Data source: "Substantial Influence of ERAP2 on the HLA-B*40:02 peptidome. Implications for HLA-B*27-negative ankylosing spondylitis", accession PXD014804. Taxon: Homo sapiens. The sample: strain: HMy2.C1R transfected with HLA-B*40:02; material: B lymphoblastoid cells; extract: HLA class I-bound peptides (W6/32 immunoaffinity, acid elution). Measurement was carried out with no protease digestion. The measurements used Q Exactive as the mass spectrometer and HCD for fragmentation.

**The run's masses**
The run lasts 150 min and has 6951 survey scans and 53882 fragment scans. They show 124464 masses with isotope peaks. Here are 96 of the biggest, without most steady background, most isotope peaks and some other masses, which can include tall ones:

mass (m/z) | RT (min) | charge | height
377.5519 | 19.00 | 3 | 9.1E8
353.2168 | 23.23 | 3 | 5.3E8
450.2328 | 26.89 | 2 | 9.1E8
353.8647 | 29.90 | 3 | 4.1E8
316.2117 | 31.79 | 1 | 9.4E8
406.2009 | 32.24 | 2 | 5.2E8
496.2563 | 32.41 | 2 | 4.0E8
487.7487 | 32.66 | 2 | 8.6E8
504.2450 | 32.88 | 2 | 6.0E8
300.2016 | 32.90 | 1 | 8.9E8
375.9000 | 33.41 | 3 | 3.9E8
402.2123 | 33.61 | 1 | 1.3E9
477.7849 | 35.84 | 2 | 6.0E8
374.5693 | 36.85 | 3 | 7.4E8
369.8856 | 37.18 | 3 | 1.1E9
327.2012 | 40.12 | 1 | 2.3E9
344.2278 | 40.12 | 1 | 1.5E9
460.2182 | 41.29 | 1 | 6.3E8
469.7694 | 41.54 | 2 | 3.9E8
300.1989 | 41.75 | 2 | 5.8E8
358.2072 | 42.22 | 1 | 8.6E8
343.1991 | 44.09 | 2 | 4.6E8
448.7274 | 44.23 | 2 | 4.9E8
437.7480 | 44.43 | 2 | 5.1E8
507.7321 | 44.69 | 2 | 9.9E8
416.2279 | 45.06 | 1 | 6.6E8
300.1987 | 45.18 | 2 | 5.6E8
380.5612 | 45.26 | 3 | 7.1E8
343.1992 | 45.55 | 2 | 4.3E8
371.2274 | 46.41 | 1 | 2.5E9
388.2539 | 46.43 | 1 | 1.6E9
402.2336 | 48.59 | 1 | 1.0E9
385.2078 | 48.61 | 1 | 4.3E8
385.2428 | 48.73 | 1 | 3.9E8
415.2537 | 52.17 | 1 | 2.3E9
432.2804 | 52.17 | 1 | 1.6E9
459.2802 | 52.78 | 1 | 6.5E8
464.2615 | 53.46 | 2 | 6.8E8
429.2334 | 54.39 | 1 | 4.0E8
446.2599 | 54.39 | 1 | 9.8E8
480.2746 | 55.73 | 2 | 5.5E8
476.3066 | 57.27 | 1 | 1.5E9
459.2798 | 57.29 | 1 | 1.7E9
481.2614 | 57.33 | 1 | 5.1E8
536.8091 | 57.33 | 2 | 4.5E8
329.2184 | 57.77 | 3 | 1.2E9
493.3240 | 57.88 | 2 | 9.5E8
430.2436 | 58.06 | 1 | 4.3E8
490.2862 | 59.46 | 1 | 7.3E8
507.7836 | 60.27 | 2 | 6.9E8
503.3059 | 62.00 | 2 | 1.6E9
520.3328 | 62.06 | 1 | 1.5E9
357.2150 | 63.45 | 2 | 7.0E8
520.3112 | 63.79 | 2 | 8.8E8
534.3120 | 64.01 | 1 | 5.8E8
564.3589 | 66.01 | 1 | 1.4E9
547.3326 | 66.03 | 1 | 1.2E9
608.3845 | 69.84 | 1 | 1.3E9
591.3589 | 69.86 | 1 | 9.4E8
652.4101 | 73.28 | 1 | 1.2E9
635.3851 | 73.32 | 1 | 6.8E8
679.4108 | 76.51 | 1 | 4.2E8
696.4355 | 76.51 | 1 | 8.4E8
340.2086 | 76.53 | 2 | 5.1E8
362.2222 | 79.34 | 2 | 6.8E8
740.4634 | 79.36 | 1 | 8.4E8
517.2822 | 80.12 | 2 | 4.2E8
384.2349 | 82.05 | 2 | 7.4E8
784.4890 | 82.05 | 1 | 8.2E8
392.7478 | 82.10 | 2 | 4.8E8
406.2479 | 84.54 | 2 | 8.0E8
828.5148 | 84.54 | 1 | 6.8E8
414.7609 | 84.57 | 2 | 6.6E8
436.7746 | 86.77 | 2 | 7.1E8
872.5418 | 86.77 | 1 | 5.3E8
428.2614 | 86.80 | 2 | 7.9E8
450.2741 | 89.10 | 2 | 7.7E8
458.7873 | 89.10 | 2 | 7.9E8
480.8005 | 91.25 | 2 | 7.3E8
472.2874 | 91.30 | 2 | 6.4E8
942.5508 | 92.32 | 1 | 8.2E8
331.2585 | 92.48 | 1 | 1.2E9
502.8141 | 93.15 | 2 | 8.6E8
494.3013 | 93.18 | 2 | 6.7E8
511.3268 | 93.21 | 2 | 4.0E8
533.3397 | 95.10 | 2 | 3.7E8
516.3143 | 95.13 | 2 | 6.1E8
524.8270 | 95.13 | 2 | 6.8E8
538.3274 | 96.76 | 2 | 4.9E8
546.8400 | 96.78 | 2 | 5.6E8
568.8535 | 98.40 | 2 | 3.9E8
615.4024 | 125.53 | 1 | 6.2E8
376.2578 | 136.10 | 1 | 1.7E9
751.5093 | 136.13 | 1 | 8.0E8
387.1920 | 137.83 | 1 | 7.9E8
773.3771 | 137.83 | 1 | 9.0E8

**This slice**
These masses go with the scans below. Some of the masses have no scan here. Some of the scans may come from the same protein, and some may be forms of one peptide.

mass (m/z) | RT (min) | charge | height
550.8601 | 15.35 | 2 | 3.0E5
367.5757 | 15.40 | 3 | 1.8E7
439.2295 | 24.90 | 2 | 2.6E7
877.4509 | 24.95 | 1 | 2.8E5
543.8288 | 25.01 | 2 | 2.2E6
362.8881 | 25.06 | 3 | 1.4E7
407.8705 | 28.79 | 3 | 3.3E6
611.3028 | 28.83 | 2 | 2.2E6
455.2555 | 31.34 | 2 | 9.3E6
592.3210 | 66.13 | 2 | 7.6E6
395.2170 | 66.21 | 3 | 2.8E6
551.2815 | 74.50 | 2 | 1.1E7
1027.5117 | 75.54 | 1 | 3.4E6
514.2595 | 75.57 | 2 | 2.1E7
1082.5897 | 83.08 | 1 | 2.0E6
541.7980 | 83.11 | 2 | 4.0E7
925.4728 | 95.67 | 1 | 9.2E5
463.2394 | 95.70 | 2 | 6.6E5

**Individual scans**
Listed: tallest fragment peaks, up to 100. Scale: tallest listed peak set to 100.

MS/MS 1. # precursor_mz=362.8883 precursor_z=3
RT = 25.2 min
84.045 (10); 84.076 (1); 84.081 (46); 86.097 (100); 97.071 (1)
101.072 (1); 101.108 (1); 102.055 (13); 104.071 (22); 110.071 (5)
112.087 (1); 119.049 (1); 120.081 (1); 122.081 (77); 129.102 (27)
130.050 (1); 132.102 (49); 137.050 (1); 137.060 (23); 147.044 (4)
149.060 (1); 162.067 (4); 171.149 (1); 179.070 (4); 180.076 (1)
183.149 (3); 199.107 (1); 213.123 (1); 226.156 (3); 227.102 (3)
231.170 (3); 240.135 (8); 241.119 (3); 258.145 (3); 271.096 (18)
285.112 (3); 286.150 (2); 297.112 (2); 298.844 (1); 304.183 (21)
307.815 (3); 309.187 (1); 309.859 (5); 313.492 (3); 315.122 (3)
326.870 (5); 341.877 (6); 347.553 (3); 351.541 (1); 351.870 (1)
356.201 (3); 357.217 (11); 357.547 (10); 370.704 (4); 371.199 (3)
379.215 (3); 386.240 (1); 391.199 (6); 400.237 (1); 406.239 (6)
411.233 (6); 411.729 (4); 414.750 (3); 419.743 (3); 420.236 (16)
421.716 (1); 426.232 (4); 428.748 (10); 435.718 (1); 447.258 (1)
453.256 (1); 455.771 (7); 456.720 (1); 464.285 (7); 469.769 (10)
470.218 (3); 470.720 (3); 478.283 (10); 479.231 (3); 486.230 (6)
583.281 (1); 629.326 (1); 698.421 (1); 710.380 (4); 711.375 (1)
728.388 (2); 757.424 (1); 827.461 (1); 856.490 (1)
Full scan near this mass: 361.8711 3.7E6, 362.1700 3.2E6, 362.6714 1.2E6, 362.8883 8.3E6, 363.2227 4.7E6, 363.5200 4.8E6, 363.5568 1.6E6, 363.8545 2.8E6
Putative peptide: KEKQDKVVL
Estimated probability: 0.99
Not ruled out: none found
Protein: Signal-induced proliferation-associated 1-like protein 3 (SIPA1L3, O60292)
Peak annotations: 84.05 [immonium E-18], 84.08 [immonium K-17], 86.10 [immonium L/I], 101.07 [immonium Q], 101.11 [a1], 102.06 [immonium E], 132.10 [y1], 231.17 [y2], 240.14 [b2-18], 241.12 [b2-17], 258.15 [b2], 357.22 [p-17^3], 370.70 [b6-17^2], 379.22 [b6^2], 386.24 [b3], 419.74 [b7-18^2], 420.24 [b7-17^2], 428.75 [b7^2], 469.77 [b8-17^2], 478.28 [b8^2], 629.33 [b5], 757.42 [b6], 856.49 [b7]

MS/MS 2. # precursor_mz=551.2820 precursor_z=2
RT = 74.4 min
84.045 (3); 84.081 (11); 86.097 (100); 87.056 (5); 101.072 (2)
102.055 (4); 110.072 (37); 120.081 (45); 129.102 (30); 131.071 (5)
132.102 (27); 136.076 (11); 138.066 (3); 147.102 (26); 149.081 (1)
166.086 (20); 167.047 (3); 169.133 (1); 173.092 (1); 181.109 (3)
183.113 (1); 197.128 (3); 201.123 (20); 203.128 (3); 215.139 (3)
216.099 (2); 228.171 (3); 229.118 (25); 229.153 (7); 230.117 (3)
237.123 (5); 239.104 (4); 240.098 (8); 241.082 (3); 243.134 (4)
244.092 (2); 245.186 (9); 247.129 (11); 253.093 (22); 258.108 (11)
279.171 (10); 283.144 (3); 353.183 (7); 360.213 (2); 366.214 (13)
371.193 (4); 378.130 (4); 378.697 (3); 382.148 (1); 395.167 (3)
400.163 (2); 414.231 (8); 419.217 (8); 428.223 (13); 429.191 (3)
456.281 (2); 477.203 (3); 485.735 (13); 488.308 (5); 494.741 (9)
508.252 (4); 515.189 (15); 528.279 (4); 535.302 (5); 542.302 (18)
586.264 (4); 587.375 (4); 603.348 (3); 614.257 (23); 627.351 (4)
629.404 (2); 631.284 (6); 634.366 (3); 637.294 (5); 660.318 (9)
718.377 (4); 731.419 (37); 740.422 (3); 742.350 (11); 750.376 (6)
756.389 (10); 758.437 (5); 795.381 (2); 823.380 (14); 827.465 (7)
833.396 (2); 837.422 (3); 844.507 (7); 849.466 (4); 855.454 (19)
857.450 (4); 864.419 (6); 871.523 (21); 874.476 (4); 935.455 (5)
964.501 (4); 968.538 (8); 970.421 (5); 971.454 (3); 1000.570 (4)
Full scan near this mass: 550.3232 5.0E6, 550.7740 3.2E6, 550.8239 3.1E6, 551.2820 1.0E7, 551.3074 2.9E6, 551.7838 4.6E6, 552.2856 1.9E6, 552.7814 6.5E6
Putative peptide: HDFDVKIDL
Estimated probability: 0.99
Not ruled out: none found
Protein: RNA polymerase-associated protein RTF1 homolog (RTF1, Q92541)
Peak annotations: 84.08 [immonium K-17], 86.10 [immonium L/I], 110.07 [immonium H], 120.08 [immonium F], 132.10 [y1], 228.17 [VK internal], 229.12 [y2-18], 247.13 [y2], 253.09 [b2], 360.21 [y3], 378.13 [DFD internal], 382.15 [b3-18], 400.16 [b3], 419.22 [b7-18^2], 428.22 [b7^2], 456.28 [DVKI internal], 485.74 [b8^2], 488.31 [y4], 515.19 [b4], 586.26 [a5], 587.38 [y5], 614.26 [b5], 742.35 [b6], 837.42 [b7-18], 849.47 [y7], 964.50 [y8]

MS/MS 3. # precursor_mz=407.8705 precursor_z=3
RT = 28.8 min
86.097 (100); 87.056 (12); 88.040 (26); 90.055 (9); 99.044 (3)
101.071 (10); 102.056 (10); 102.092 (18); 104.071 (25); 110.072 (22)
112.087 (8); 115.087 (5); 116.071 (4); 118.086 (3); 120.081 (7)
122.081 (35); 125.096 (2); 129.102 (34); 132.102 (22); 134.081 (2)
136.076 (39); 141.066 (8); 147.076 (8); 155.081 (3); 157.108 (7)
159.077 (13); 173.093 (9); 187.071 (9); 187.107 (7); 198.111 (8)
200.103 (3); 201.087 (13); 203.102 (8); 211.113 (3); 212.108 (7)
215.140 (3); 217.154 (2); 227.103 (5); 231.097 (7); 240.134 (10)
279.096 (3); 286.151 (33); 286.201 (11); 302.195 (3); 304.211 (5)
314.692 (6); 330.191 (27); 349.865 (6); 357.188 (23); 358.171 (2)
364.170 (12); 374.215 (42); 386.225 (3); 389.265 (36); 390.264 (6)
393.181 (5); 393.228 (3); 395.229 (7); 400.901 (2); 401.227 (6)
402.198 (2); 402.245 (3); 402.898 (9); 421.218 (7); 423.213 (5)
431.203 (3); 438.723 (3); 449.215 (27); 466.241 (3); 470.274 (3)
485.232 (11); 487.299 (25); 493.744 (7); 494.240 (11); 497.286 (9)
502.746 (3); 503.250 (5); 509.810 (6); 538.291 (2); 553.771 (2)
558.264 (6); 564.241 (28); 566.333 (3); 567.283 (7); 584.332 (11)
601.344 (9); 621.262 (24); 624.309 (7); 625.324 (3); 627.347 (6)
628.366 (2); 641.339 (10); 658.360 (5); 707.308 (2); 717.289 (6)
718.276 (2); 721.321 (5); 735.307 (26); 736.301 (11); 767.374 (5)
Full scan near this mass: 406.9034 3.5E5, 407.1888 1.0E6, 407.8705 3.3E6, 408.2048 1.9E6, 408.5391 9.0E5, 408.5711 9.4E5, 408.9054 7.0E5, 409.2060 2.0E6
Putative peptide: REYDGNIRQA
Estimated probability: 0.99
Not ruled out: none found
Protein: Dual E2 ubiquitin-conjugating enzyme/E3 ubiquitin-protein ligase BIRC6 (BIRC6, Q9NR09)
Peak annotations: 86.10 [immonium L/I], 87.06 [immonium N], 88.04 [immonium D], 90.06 [y1], 101.07 [immonium Q], 102.06 [immonium E], 112.09 [immonium R-17], 136.08 [immonium Y], 200.10 [y2-18], 201.09 [y2-17], 279.10 [YD internal], 286.15 [b2], 357.19 [y3-17], 374.22 [y3], 402.20 [p-17^3], 421.22 [a3], 431.20 [b3-18], 449.22 [b3], 470.27 [y4-17], 487.30 [y4], 493.74 [b8-18^2], 494.24 [b8-17^2], 502.75 [b8^2], 558.26 [b9-17^2], 564.24 [b4], 601.34 [y5], 621.26 [b5], 641.34 [y6-17], 658.36 [y6], 707.31 [a6], 717.29 [b6-18], 718.28 [b6-17], 735.31 [b6]

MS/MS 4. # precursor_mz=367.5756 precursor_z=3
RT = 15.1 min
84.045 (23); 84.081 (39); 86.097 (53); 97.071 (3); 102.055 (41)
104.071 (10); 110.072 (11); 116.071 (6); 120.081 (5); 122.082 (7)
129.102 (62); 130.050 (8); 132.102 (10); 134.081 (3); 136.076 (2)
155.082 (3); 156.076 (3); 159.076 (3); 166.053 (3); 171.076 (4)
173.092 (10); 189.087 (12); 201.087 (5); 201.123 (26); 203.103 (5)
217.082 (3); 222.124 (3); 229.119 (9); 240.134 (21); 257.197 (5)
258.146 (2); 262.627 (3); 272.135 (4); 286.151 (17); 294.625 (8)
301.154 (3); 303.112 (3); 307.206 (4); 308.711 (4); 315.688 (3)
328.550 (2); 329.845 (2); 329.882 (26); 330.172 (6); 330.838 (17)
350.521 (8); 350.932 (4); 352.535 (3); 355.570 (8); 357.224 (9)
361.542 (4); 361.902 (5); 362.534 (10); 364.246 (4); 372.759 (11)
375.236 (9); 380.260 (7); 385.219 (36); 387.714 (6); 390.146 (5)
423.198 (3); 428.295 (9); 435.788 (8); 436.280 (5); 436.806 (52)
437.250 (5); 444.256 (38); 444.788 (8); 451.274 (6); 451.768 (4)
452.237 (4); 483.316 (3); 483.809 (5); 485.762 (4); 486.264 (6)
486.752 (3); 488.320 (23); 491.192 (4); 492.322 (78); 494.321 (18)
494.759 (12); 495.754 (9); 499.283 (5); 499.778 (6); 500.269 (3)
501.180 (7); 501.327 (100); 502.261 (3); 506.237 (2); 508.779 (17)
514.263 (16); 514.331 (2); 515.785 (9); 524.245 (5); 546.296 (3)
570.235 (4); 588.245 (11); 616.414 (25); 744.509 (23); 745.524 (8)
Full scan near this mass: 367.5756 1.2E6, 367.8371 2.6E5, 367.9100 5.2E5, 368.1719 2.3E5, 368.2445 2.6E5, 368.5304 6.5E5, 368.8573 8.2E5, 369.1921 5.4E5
Putative peptide: VEKKKIRSL
Estimated probability: 0.99
Not ruled out: none found
Protein: Large ribosomal subunit protein bL33m (MRPL33, O75394)
Peak annotations: 84.05 [immonium E-18], 84.08 [immonium K-17], 86.10 [immonium L/I], 102.06 [immonium E], 132.10 [y1], 201.12 [a2], 229.12 [b2], 307.21 [b5^2], 308.71 [y5^2], 357.22 [y3-18], 361.90 [p-17^3], 364.25 [y6-17^2], 372.76 [y6^2], 375.24 [y3], 428.30 [y7-17^2], 436.81 [y7^2], 488.32 [y4], 492.32 [y8-18^2], 501.33 [y8^2], 616.41 [y5], 744.51 [y6]

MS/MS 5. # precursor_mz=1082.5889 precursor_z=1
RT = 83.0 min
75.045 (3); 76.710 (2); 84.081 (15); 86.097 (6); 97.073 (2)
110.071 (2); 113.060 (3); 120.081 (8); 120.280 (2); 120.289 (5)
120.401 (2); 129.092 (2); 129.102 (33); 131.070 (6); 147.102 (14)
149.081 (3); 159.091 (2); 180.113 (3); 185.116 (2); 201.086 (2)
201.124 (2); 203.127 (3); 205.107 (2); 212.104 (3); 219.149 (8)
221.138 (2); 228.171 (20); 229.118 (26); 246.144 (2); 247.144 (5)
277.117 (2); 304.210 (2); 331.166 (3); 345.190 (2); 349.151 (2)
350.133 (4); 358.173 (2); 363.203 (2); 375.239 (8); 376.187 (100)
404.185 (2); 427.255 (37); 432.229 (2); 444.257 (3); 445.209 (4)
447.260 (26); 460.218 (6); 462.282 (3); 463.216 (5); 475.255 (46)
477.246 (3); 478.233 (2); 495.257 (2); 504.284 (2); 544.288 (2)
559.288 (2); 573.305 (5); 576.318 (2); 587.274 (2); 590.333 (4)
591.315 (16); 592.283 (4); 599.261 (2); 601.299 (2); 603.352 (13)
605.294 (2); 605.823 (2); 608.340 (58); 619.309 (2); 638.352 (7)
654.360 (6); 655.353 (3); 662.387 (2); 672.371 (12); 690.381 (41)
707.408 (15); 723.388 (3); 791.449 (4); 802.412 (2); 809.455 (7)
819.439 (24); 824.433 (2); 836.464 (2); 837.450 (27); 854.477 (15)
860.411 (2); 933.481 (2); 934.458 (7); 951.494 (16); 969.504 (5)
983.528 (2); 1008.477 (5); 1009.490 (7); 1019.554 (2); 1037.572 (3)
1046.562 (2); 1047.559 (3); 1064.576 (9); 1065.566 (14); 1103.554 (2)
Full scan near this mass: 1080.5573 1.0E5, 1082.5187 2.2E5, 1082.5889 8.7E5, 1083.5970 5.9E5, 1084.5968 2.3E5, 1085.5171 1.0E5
Putative peptide: VEFVKSFNL
Estimated probability: 0.99
Not ruled out: none found
Protein: Histone deacetylase 1 (HDAC1, Q13547)
Peak annotations: 84.08 [immonium K-17], 86.10 [immonium L/I], 120.08 [immonium F], 201.12 [a2], 219.15 [FV-28 internal], 228.17 [VK internal], 229.12 [b2], 246.14 [y2], 247.14 [FV internal], 277.12 [EF internal], 345.19 [KSF-18 internal], 349.15 [SFN internal], 363.20 [KSF internal], 375.24 [FVK internal], 376.19 [b3], 447.26 [a4], 463.22 [y4-17], 475.26 [b4], 477.25 [KSFN internal], 504.28 [EFVK internal], 590.33 [y5-18], 591.32 [y5-17], 603.35 [b5], 608.34 [y5], 662.39 [a6], 672.37 [b6-18], 690.38 [b6], 707.41 [y6], 809.46 [a7], 819.44 [b7-18], 836.46 [y7-18], 837.45 [b7], 854.48 [y7], 933.48 [b8-18], 934.46 [b8-17], 951.49 [b8], 983.53 [y8], 1064.58 [p-18], 1065.57 [p-17]

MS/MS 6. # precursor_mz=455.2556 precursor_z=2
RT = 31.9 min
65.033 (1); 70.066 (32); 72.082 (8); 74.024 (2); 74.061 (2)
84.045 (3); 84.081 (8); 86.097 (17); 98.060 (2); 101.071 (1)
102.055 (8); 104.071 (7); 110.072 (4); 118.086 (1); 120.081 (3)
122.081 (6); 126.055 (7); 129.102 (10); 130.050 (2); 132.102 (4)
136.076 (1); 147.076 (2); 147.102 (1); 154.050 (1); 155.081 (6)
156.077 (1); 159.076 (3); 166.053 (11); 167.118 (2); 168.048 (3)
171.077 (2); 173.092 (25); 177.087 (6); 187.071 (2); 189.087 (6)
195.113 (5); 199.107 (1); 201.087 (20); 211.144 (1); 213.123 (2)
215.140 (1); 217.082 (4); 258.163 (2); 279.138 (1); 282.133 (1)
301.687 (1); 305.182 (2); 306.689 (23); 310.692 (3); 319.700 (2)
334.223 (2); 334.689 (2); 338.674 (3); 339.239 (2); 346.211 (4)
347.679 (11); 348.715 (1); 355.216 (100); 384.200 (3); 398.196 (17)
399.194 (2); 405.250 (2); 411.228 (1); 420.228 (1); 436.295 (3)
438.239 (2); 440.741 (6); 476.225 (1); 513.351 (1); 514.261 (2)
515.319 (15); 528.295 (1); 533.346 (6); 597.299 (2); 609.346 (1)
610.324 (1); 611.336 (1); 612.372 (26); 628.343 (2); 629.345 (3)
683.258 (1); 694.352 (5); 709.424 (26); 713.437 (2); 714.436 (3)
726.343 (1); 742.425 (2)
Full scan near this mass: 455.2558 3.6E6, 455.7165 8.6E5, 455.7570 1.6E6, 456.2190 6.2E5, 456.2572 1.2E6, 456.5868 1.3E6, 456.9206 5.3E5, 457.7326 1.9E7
Putative peptide: AEPPPIKSA
Estimated probability: 0.99
Not ruled out: none found
Protein: Dual E2 ubiquitin-conjugating enzyme/E3 ubiquitin-protein ligase BIRC6 (BIRC6, Q9NR09)
Peak annotations: 70.07 [immonium P], 84.05 [immonium E-18], 84.08 [immonium K-17], 86.10 [immonium L/I], 102.06 [immonium E], 159.08 [y2-18], 167.12 [PP-28 internal], 173.09 [a2], 177.09 [y2], 195.11 [PP internal], 201.09 [b2], 211.14 [PI internal], 258.16 [y5^2], 305.18 [y3], 306.69 [y6^2], 339.24 [PIK internal], 346.21 [y7-18^2], 355.22 [y7^2], 405.25 [PPPI internal], 411.23 [y8-17^2], 436.30 [PPIK internal], 515.32 [y5], 533.35 [PPPIK internal], 612.37 [y6], 709.42 [y7]

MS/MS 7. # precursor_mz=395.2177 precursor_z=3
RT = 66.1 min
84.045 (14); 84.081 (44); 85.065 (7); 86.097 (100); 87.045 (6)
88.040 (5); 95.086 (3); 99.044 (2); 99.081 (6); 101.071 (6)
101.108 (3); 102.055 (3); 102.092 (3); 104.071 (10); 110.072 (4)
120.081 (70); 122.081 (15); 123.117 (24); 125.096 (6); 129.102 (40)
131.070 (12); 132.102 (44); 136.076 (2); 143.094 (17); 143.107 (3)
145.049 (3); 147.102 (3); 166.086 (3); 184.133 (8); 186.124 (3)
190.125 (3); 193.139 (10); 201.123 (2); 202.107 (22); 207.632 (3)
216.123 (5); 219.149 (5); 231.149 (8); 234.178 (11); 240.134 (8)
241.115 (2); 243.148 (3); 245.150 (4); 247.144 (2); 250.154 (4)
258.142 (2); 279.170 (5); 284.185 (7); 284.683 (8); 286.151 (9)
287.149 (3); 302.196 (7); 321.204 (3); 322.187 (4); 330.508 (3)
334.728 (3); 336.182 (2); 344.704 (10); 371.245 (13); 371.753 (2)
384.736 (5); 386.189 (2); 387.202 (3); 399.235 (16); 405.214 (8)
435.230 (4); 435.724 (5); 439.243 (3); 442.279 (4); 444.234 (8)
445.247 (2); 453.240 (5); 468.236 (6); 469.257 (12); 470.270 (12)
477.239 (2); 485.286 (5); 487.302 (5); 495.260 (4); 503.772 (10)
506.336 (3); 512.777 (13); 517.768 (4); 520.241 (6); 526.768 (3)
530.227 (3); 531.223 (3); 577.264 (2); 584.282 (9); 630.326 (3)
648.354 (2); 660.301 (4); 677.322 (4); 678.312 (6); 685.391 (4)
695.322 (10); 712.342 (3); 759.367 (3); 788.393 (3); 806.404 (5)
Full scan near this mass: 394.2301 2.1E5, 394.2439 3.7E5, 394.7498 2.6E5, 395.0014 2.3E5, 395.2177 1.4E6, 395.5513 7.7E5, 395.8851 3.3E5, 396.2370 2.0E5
Putative peptide: KEFDGTKVFL
Estimated probability: 0.99
Not ruled out: none found
Protein: tRNA (cytosine(72)-C(5))-methyltransferase NSUN6 (NSUN6, Q8TEA1)
Peak annotations: 84.05 [immonium E-18], 84.08 [immonium K-17], 86.10 [immonium L/I], 88.04 [immonium D], 101.11 [a1], 102.06 [immonium E], 120.08 [immonium F], 132.10 [y1], 240.13 [b2-18], 241.12 [b2-17], 258.14 [b2], 279.17 [y2], 387.20 [b3-18], 405.21 [b3], 444.23 [b8-18^2], 453.24 [b8^2], 506.34 [y4], 517.77 [b9-18^2], 520.24 [b4], 526.77 [b9^2], 577.26 [b5], 660.30 [b6-18], 678.31 [b6], 788.39 [b7-18], 806.40 [b7]

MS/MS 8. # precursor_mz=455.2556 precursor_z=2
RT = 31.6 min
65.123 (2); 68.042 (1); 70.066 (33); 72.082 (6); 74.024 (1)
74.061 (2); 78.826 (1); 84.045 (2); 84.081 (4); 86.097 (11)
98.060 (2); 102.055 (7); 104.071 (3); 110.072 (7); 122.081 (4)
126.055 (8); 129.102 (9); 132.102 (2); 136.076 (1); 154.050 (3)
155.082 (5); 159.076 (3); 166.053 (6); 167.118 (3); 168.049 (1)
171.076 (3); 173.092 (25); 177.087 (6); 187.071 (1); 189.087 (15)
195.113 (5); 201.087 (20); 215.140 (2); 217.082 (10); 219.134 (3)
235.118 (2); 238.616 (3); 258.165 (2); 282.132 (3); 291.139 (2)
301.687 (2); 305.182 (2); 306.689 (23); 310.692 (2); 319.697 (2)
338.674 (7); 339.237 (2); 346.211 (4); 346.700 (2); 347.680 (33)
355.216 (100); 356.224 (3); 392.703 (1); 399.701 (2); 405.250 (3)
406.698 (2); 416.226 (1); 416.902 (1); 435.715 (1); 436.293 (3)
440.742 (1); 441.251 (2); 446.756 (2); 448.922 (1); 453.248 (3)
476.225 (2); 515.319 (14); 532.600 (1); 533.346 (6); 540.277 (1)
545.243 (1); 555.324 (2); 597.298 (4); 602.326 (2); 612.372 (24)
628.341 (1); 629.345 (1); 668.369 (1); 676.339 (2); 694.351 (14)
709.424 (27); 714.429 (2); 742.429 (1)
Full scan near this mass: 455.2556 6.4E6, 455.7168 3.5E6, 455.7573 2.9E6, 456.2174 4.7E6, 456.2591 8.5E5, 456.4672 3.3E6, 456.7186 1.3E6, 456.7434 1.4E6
Same precursor as scan 6 and at about the same time. Shared peaks include that scan's y2, y3, y5, y5^2, y6, y6^2, y7 and y7^2.
Putative peptide: AEPPPIKSA
Estimated probability: 0.99
Not ruled out: none found
Protein: Dual E2 ubiquitin-conjugating enzyme/E3 ubiquitin-protein ligase BIRC6 (BIRC6, Q9NR09)
Peak annotations: 70.07 [immonium P], 84.05 [immonium E-18], 84.08 [immonium K-17], 86.10 [immonium L/I], 102.06 [immonium E], 159.08 [y2-18], 167.12 [PP-28 internal], 173.09 [a2], 177.09 [y2], 195.11 [PP internal], 201.09 [b2], 258.17 [y5^2], 305.18 [y3], 306.69 [y6^2], 339.24 [PIK internal], 346.21 [y7-18^2], 346.70 [y7-17^2], 355.22 [y7^2], 405.25 [PPPI internal], 436.29 [PPIK internal], 515.32 [y5], 533.35 [PPPIK internal], 612.37 [y6], 709.42 [y7]

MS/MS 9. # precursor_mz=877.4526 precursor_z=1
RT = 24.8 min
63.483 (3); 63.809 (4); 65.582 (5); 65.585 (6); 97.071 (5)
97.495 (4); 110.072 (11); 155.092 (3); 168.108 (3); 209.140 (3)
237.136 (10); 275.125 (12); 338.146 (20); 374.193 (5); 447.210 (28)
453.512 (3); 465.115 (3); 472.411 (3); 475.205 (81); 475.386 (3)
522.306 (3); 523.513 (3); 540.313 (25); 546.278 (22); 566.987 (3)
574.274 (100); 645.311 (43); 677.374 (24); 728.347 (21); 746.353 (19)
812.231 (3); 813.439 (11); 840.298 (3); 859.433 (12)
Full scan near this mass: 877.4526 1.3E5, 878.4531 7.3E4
Putative peptide: AEHHVATL
Estimated probability: 0.99
Not ruled out: none found
Protein: Cell division cycle protein 20 homolog (CDC20, Q12834)
Peak annotations: 110.07 [immonium H], 209.14 [HV-28 internal], 237.14 [HV internal], 275.13 [HH internal], 338.15 [b3], 374.19 [HHV internal], 447.21 [a4], 475.21 [b4], 522.31 [y5-18], 540.31 [y5], 546.28 [a5], 574.27 [b5], 645.31 [b6], 677.37 [y6], 728.35 [b7-18], 746.35 [b7]

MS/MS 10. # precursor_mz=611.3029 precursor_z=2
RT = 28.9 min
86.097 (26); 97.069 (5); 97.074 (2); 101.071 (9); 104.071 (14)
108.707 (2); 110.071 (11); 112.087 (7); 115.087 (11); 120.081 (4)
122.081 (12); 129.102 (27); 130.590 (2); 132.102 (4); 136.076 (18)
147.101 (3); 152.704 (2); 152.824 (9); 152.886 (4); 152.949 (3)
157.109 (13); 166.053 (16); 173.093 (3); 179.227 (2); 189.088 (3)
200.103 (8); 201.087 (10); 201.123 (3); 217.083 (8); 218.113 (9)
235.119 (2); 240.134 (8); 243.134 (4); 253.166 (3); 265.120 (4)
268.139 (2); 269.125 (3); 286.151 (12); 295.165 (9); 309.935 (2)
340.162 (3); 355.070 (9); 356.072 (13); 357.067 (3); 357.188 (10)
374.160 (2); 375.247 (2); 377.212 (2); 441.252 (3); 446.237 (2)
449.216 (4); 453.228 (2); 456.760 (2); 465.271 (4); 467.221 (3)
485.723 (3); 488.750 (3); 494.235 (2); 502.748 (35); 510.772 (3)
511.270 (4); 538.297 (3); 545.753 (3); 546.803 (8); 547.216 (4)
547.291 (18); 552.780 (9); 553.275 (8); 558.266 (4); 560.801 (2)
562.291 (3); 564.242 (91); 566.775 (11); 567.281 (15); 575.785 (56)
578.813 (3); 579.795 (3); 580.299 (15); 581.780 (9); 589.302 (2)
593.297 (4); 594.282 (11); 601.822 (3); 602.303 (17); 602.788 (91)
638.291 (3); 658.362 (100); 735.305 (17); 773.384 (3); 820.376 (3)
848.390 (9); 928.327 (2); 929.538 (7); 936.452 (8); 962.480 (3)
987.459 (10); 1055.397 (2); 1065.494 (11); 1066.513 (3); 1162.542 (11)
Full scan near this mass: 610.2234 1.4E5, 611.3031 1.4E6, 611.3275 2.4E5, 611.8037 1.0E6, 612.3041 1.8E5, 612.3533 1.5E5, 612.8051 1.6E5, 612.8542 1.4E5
The same neutral mass as scan 3, at another charge and at about the same time. Recurring here: scan 3's b2, b3, b4, b6, b8^2 and y6.
Putative peptide: REYDGNIRQA
Estimated probability: 0.99
Not ruled out: none found
Protein: Dual E2 ubiquitin-conjugating enzyme/E3 ubiquitin-protein ligase BIRC6 (BIRC6, Q9NR09)
Peak annotations: 86.10 [immonium L/I], 101.07 [immonium Q], 112.09 [immonium R-17], 136.08 [immonium Y], 200.10 [y2-18], 201.09 [y2-17], 218.11 [y2], 268.14 [b2-18], 269.13 [b2-17], 286.15 [b2], 357.19 [y3-17], 449.22 [b3], 494.24 [b8-17^2], 502.75 [b8^2], 547.22 [b4-17], 558.27 [b9-17^2], 564.24 [b4], 566.78 [b9^2], 567.28 [b9^2+i], 602.79 [p-17^2], 658.36 [y6], 735.31 [b6], 773.38 [y7], 848.39 [b7], 936.45 [y8], 987.46 [b8-17], 1065.49 [y9]

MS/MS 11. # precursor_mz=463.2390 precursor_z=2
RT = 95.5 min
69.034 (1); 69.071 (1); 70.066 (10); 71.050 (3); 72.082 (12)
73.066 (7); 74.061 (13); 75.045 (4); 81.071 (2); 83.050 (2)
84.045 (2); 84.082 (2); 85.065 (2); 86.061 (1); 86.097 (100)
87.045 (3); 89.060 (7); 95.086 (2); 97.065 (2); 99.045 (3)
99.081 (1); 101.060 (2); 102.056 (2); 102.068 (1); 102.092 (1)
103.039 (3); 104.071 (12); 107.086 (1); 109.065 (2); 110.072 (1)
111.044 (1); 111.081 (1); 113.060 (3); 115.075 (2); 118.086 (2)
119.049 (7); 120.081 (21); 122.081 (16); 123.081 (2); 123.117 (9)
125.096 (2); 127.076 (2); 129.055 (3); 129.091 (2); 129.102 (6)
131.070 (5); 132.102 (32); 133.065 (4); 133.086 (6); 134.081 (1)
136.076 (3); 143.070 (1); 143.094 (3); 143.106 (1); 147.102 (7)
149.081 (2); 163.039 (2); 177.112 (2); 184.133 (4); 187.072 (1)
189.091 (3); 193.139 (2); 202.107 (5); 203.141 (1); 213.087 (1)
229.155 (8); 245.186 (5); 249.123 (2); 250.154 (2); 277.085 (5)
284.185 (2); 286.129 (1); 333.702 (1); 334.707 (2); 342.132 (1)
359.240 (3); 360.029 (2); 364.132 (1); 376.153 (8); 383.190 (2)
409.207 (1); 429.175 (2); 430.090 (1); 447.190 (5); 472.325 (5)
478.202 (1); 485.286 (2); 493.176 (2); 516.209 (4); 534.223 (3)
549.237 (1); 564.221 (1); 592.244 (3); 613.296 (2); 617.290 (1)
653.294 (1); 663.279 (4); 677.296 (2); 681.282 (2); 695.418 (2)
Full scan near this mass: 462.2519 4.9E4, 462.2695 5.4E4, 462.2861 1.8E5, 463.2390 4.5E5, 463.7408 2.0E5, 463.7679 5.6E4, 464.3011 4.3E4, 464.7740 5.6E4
Putative peptide: M[+15.9949]EVASFLL
Estimated probability: 0.99
Not ruled out: none found
Protein: Cell division cycle protein 20 homolog (CDC20, Q12834)
Peak annotations: 72.08 [immonium V], 84.05 [immonium E-18], 86.10 [immonium L/I], 102.06 [immonium E], 120.08 [immonium F], 132.10 [y1], 213.09 [b2-64], 245.19 [y2], 277.09 [b2], 376.15 [b3], 383.19 [b4-64], 447.19 [b4], 516.21 [b5-18], 534.22 [b5], 617.29 [b6-64], 663.28 [b6-18]

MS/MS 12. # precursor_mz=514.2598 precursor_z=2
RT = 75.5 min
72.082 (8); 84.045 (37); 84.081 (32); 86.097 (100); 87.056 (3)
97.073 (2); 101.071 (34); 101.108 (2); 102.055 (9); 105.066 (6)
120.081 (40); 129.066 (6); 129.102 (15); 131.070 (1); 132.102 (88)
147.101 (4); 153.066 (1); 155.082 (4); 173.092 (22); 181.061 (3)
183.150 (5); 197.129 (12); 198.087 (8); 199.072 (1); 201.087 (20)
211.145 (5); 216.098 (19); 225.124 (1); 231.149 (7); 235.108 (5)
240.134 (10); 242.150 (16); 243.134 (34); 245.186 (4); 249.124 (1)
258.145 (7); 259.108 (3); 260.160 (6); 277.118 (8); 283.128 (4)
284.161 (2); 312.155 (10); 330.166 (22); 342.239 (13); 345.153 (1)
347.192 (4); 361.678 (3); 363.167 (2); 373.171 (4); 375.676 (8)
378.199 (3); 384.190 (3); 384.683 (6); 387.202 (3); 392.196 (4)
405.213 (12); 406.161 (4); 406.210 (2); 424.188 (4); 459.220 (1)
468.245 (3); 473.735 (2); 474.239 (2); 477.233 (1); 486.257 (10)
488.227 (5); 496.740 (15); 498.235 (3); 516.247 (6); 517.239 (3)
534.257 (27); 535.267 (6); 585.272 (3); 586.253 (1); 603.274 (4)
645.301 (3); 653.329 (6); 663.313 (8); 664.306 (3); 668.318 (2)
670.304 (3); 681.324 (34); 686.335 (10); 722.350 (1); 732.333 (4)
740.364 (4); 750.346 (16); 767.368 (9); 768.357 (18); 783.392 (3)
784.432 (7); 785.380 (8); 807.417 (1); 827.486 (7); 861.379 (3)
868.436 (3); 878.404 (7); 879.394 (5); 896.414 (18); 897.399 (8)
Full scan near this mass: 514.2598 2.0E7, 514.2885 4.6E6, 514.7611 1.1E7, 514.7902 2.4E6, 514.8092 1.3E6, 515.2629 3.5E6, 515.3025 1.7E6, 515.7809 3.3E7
Putative peptide: KEFEFSQL
Estimated probability: 0.99
Not ruled out: none found
Protein: Signal recognition particle receptor subunit beta (SRPRB, Q9Y5M8)
Peak annotations: 84.05 [immonium E-18], 84.08 [immonium K-17], 86.10 [immonium L/I], 101.07 [immonium Q], 101.11 [a1], 102.06 [immonium E], 120.08 [immonium F], 132.10 [y1], 198.09 [SQ-18 internal], 216.10 [SQ internal], 235.11 [FS internal], 240.13 [b2-18], 242.15 [y2-18], 243.13 [y2-17], 249.12 [EF-28 internal], 258.15 [b2], 259.11 [EF-18 internal], 260.16 [y2], 277.12 [EF internal], 330.17 [y3-17], 345.15 [FSQ-18 internal], 347.19 [y3], 363.17 [FSQ internal], 375.68 [b6-18^2], 384.68 [b6^2], 387.20 [b3-18], 405.21 [b3], 406.16 [EFE internal], 424.19 [FEF internal], 477.23 [y4-17], 516.25 [b4-18], 534.26 [b4], 653.33 [a5], 663.31 [b5-18], 681.32 [b5], 740.36 [a6], 750.35 [b6-18], 768.36 [b6], 878.40 [b7-18], 879.39 [b7-17], 896.41 [b7]

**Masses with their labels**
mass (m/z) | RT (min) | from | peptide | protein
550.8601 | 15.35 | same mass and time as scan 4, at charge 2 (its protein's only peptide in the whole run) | VEKKKIRSL | MRPL33 (rests on one peptide)
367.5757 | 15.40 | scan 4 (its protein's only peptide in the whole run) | VEKKKIRSL | MRPL33 (rests on one peptide)
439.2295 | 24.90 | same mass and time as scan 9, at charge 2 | AEHHVATL | CDC20
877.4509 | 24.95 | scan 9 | AEHHVATL | CDC20
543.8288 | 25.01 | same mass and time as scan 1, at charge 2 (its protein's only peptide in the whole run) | KEKQDKVVL | SIPA1L3 (rests on one peptide)
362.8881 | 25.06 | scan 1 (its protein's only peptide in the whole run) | KEKQDKVVL | SIPA1L3 (rests on one peptide)
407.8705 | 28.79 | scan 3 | REYDGNIRQA | BIRC6
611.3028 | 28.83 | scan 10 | REYDGNIRQA | BIRC6
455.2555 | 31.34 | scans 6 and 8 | AEPPPIKSA | BIRC6
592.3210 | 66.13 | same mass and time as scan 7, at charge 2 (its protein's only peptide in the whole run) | KEFDGTKVFL | NSUN6 (rests on one peptide)
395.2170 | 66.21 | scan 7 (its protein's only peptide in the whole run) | KEFDGTKVFL | NSUN6 (rests on one peptide)
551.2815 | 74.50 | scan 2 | HDFDVKIDL | RTF1
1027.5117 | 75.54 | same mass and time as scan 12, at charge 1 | KEFEFSQL | SRPRB
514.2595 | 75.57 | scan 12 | KEFEFSQL | SRPRB
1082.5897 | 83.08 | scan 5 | VEFVKSFNL | HDAC1
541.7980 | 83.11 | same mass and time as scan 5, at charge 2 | VEFVKSFNL | HDAC1
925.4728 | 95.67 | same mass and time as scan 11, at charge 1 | M[+15.9949]EVASFLL | CDC20
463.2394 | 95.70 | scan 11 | M[+15.9949]EVASFLL | CDC20

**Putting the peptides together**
- Scans 3, 6, 8 and 10: 2 peptides of Dual E2 ubiquitin-conjugating enzyme/E3 ubiquitin-protein ligase BIRC6 (BIRC6, Q9NR09). These scans cover residues 4138-4146 and 4725-4734 of its 4857 residues.
- Scans 9 and 11: 2 peptides of Cell division cycle protein 20 homolog (CDC20, Q12834). These scans cover residues 88-95 and 298-305 of its 499 residues.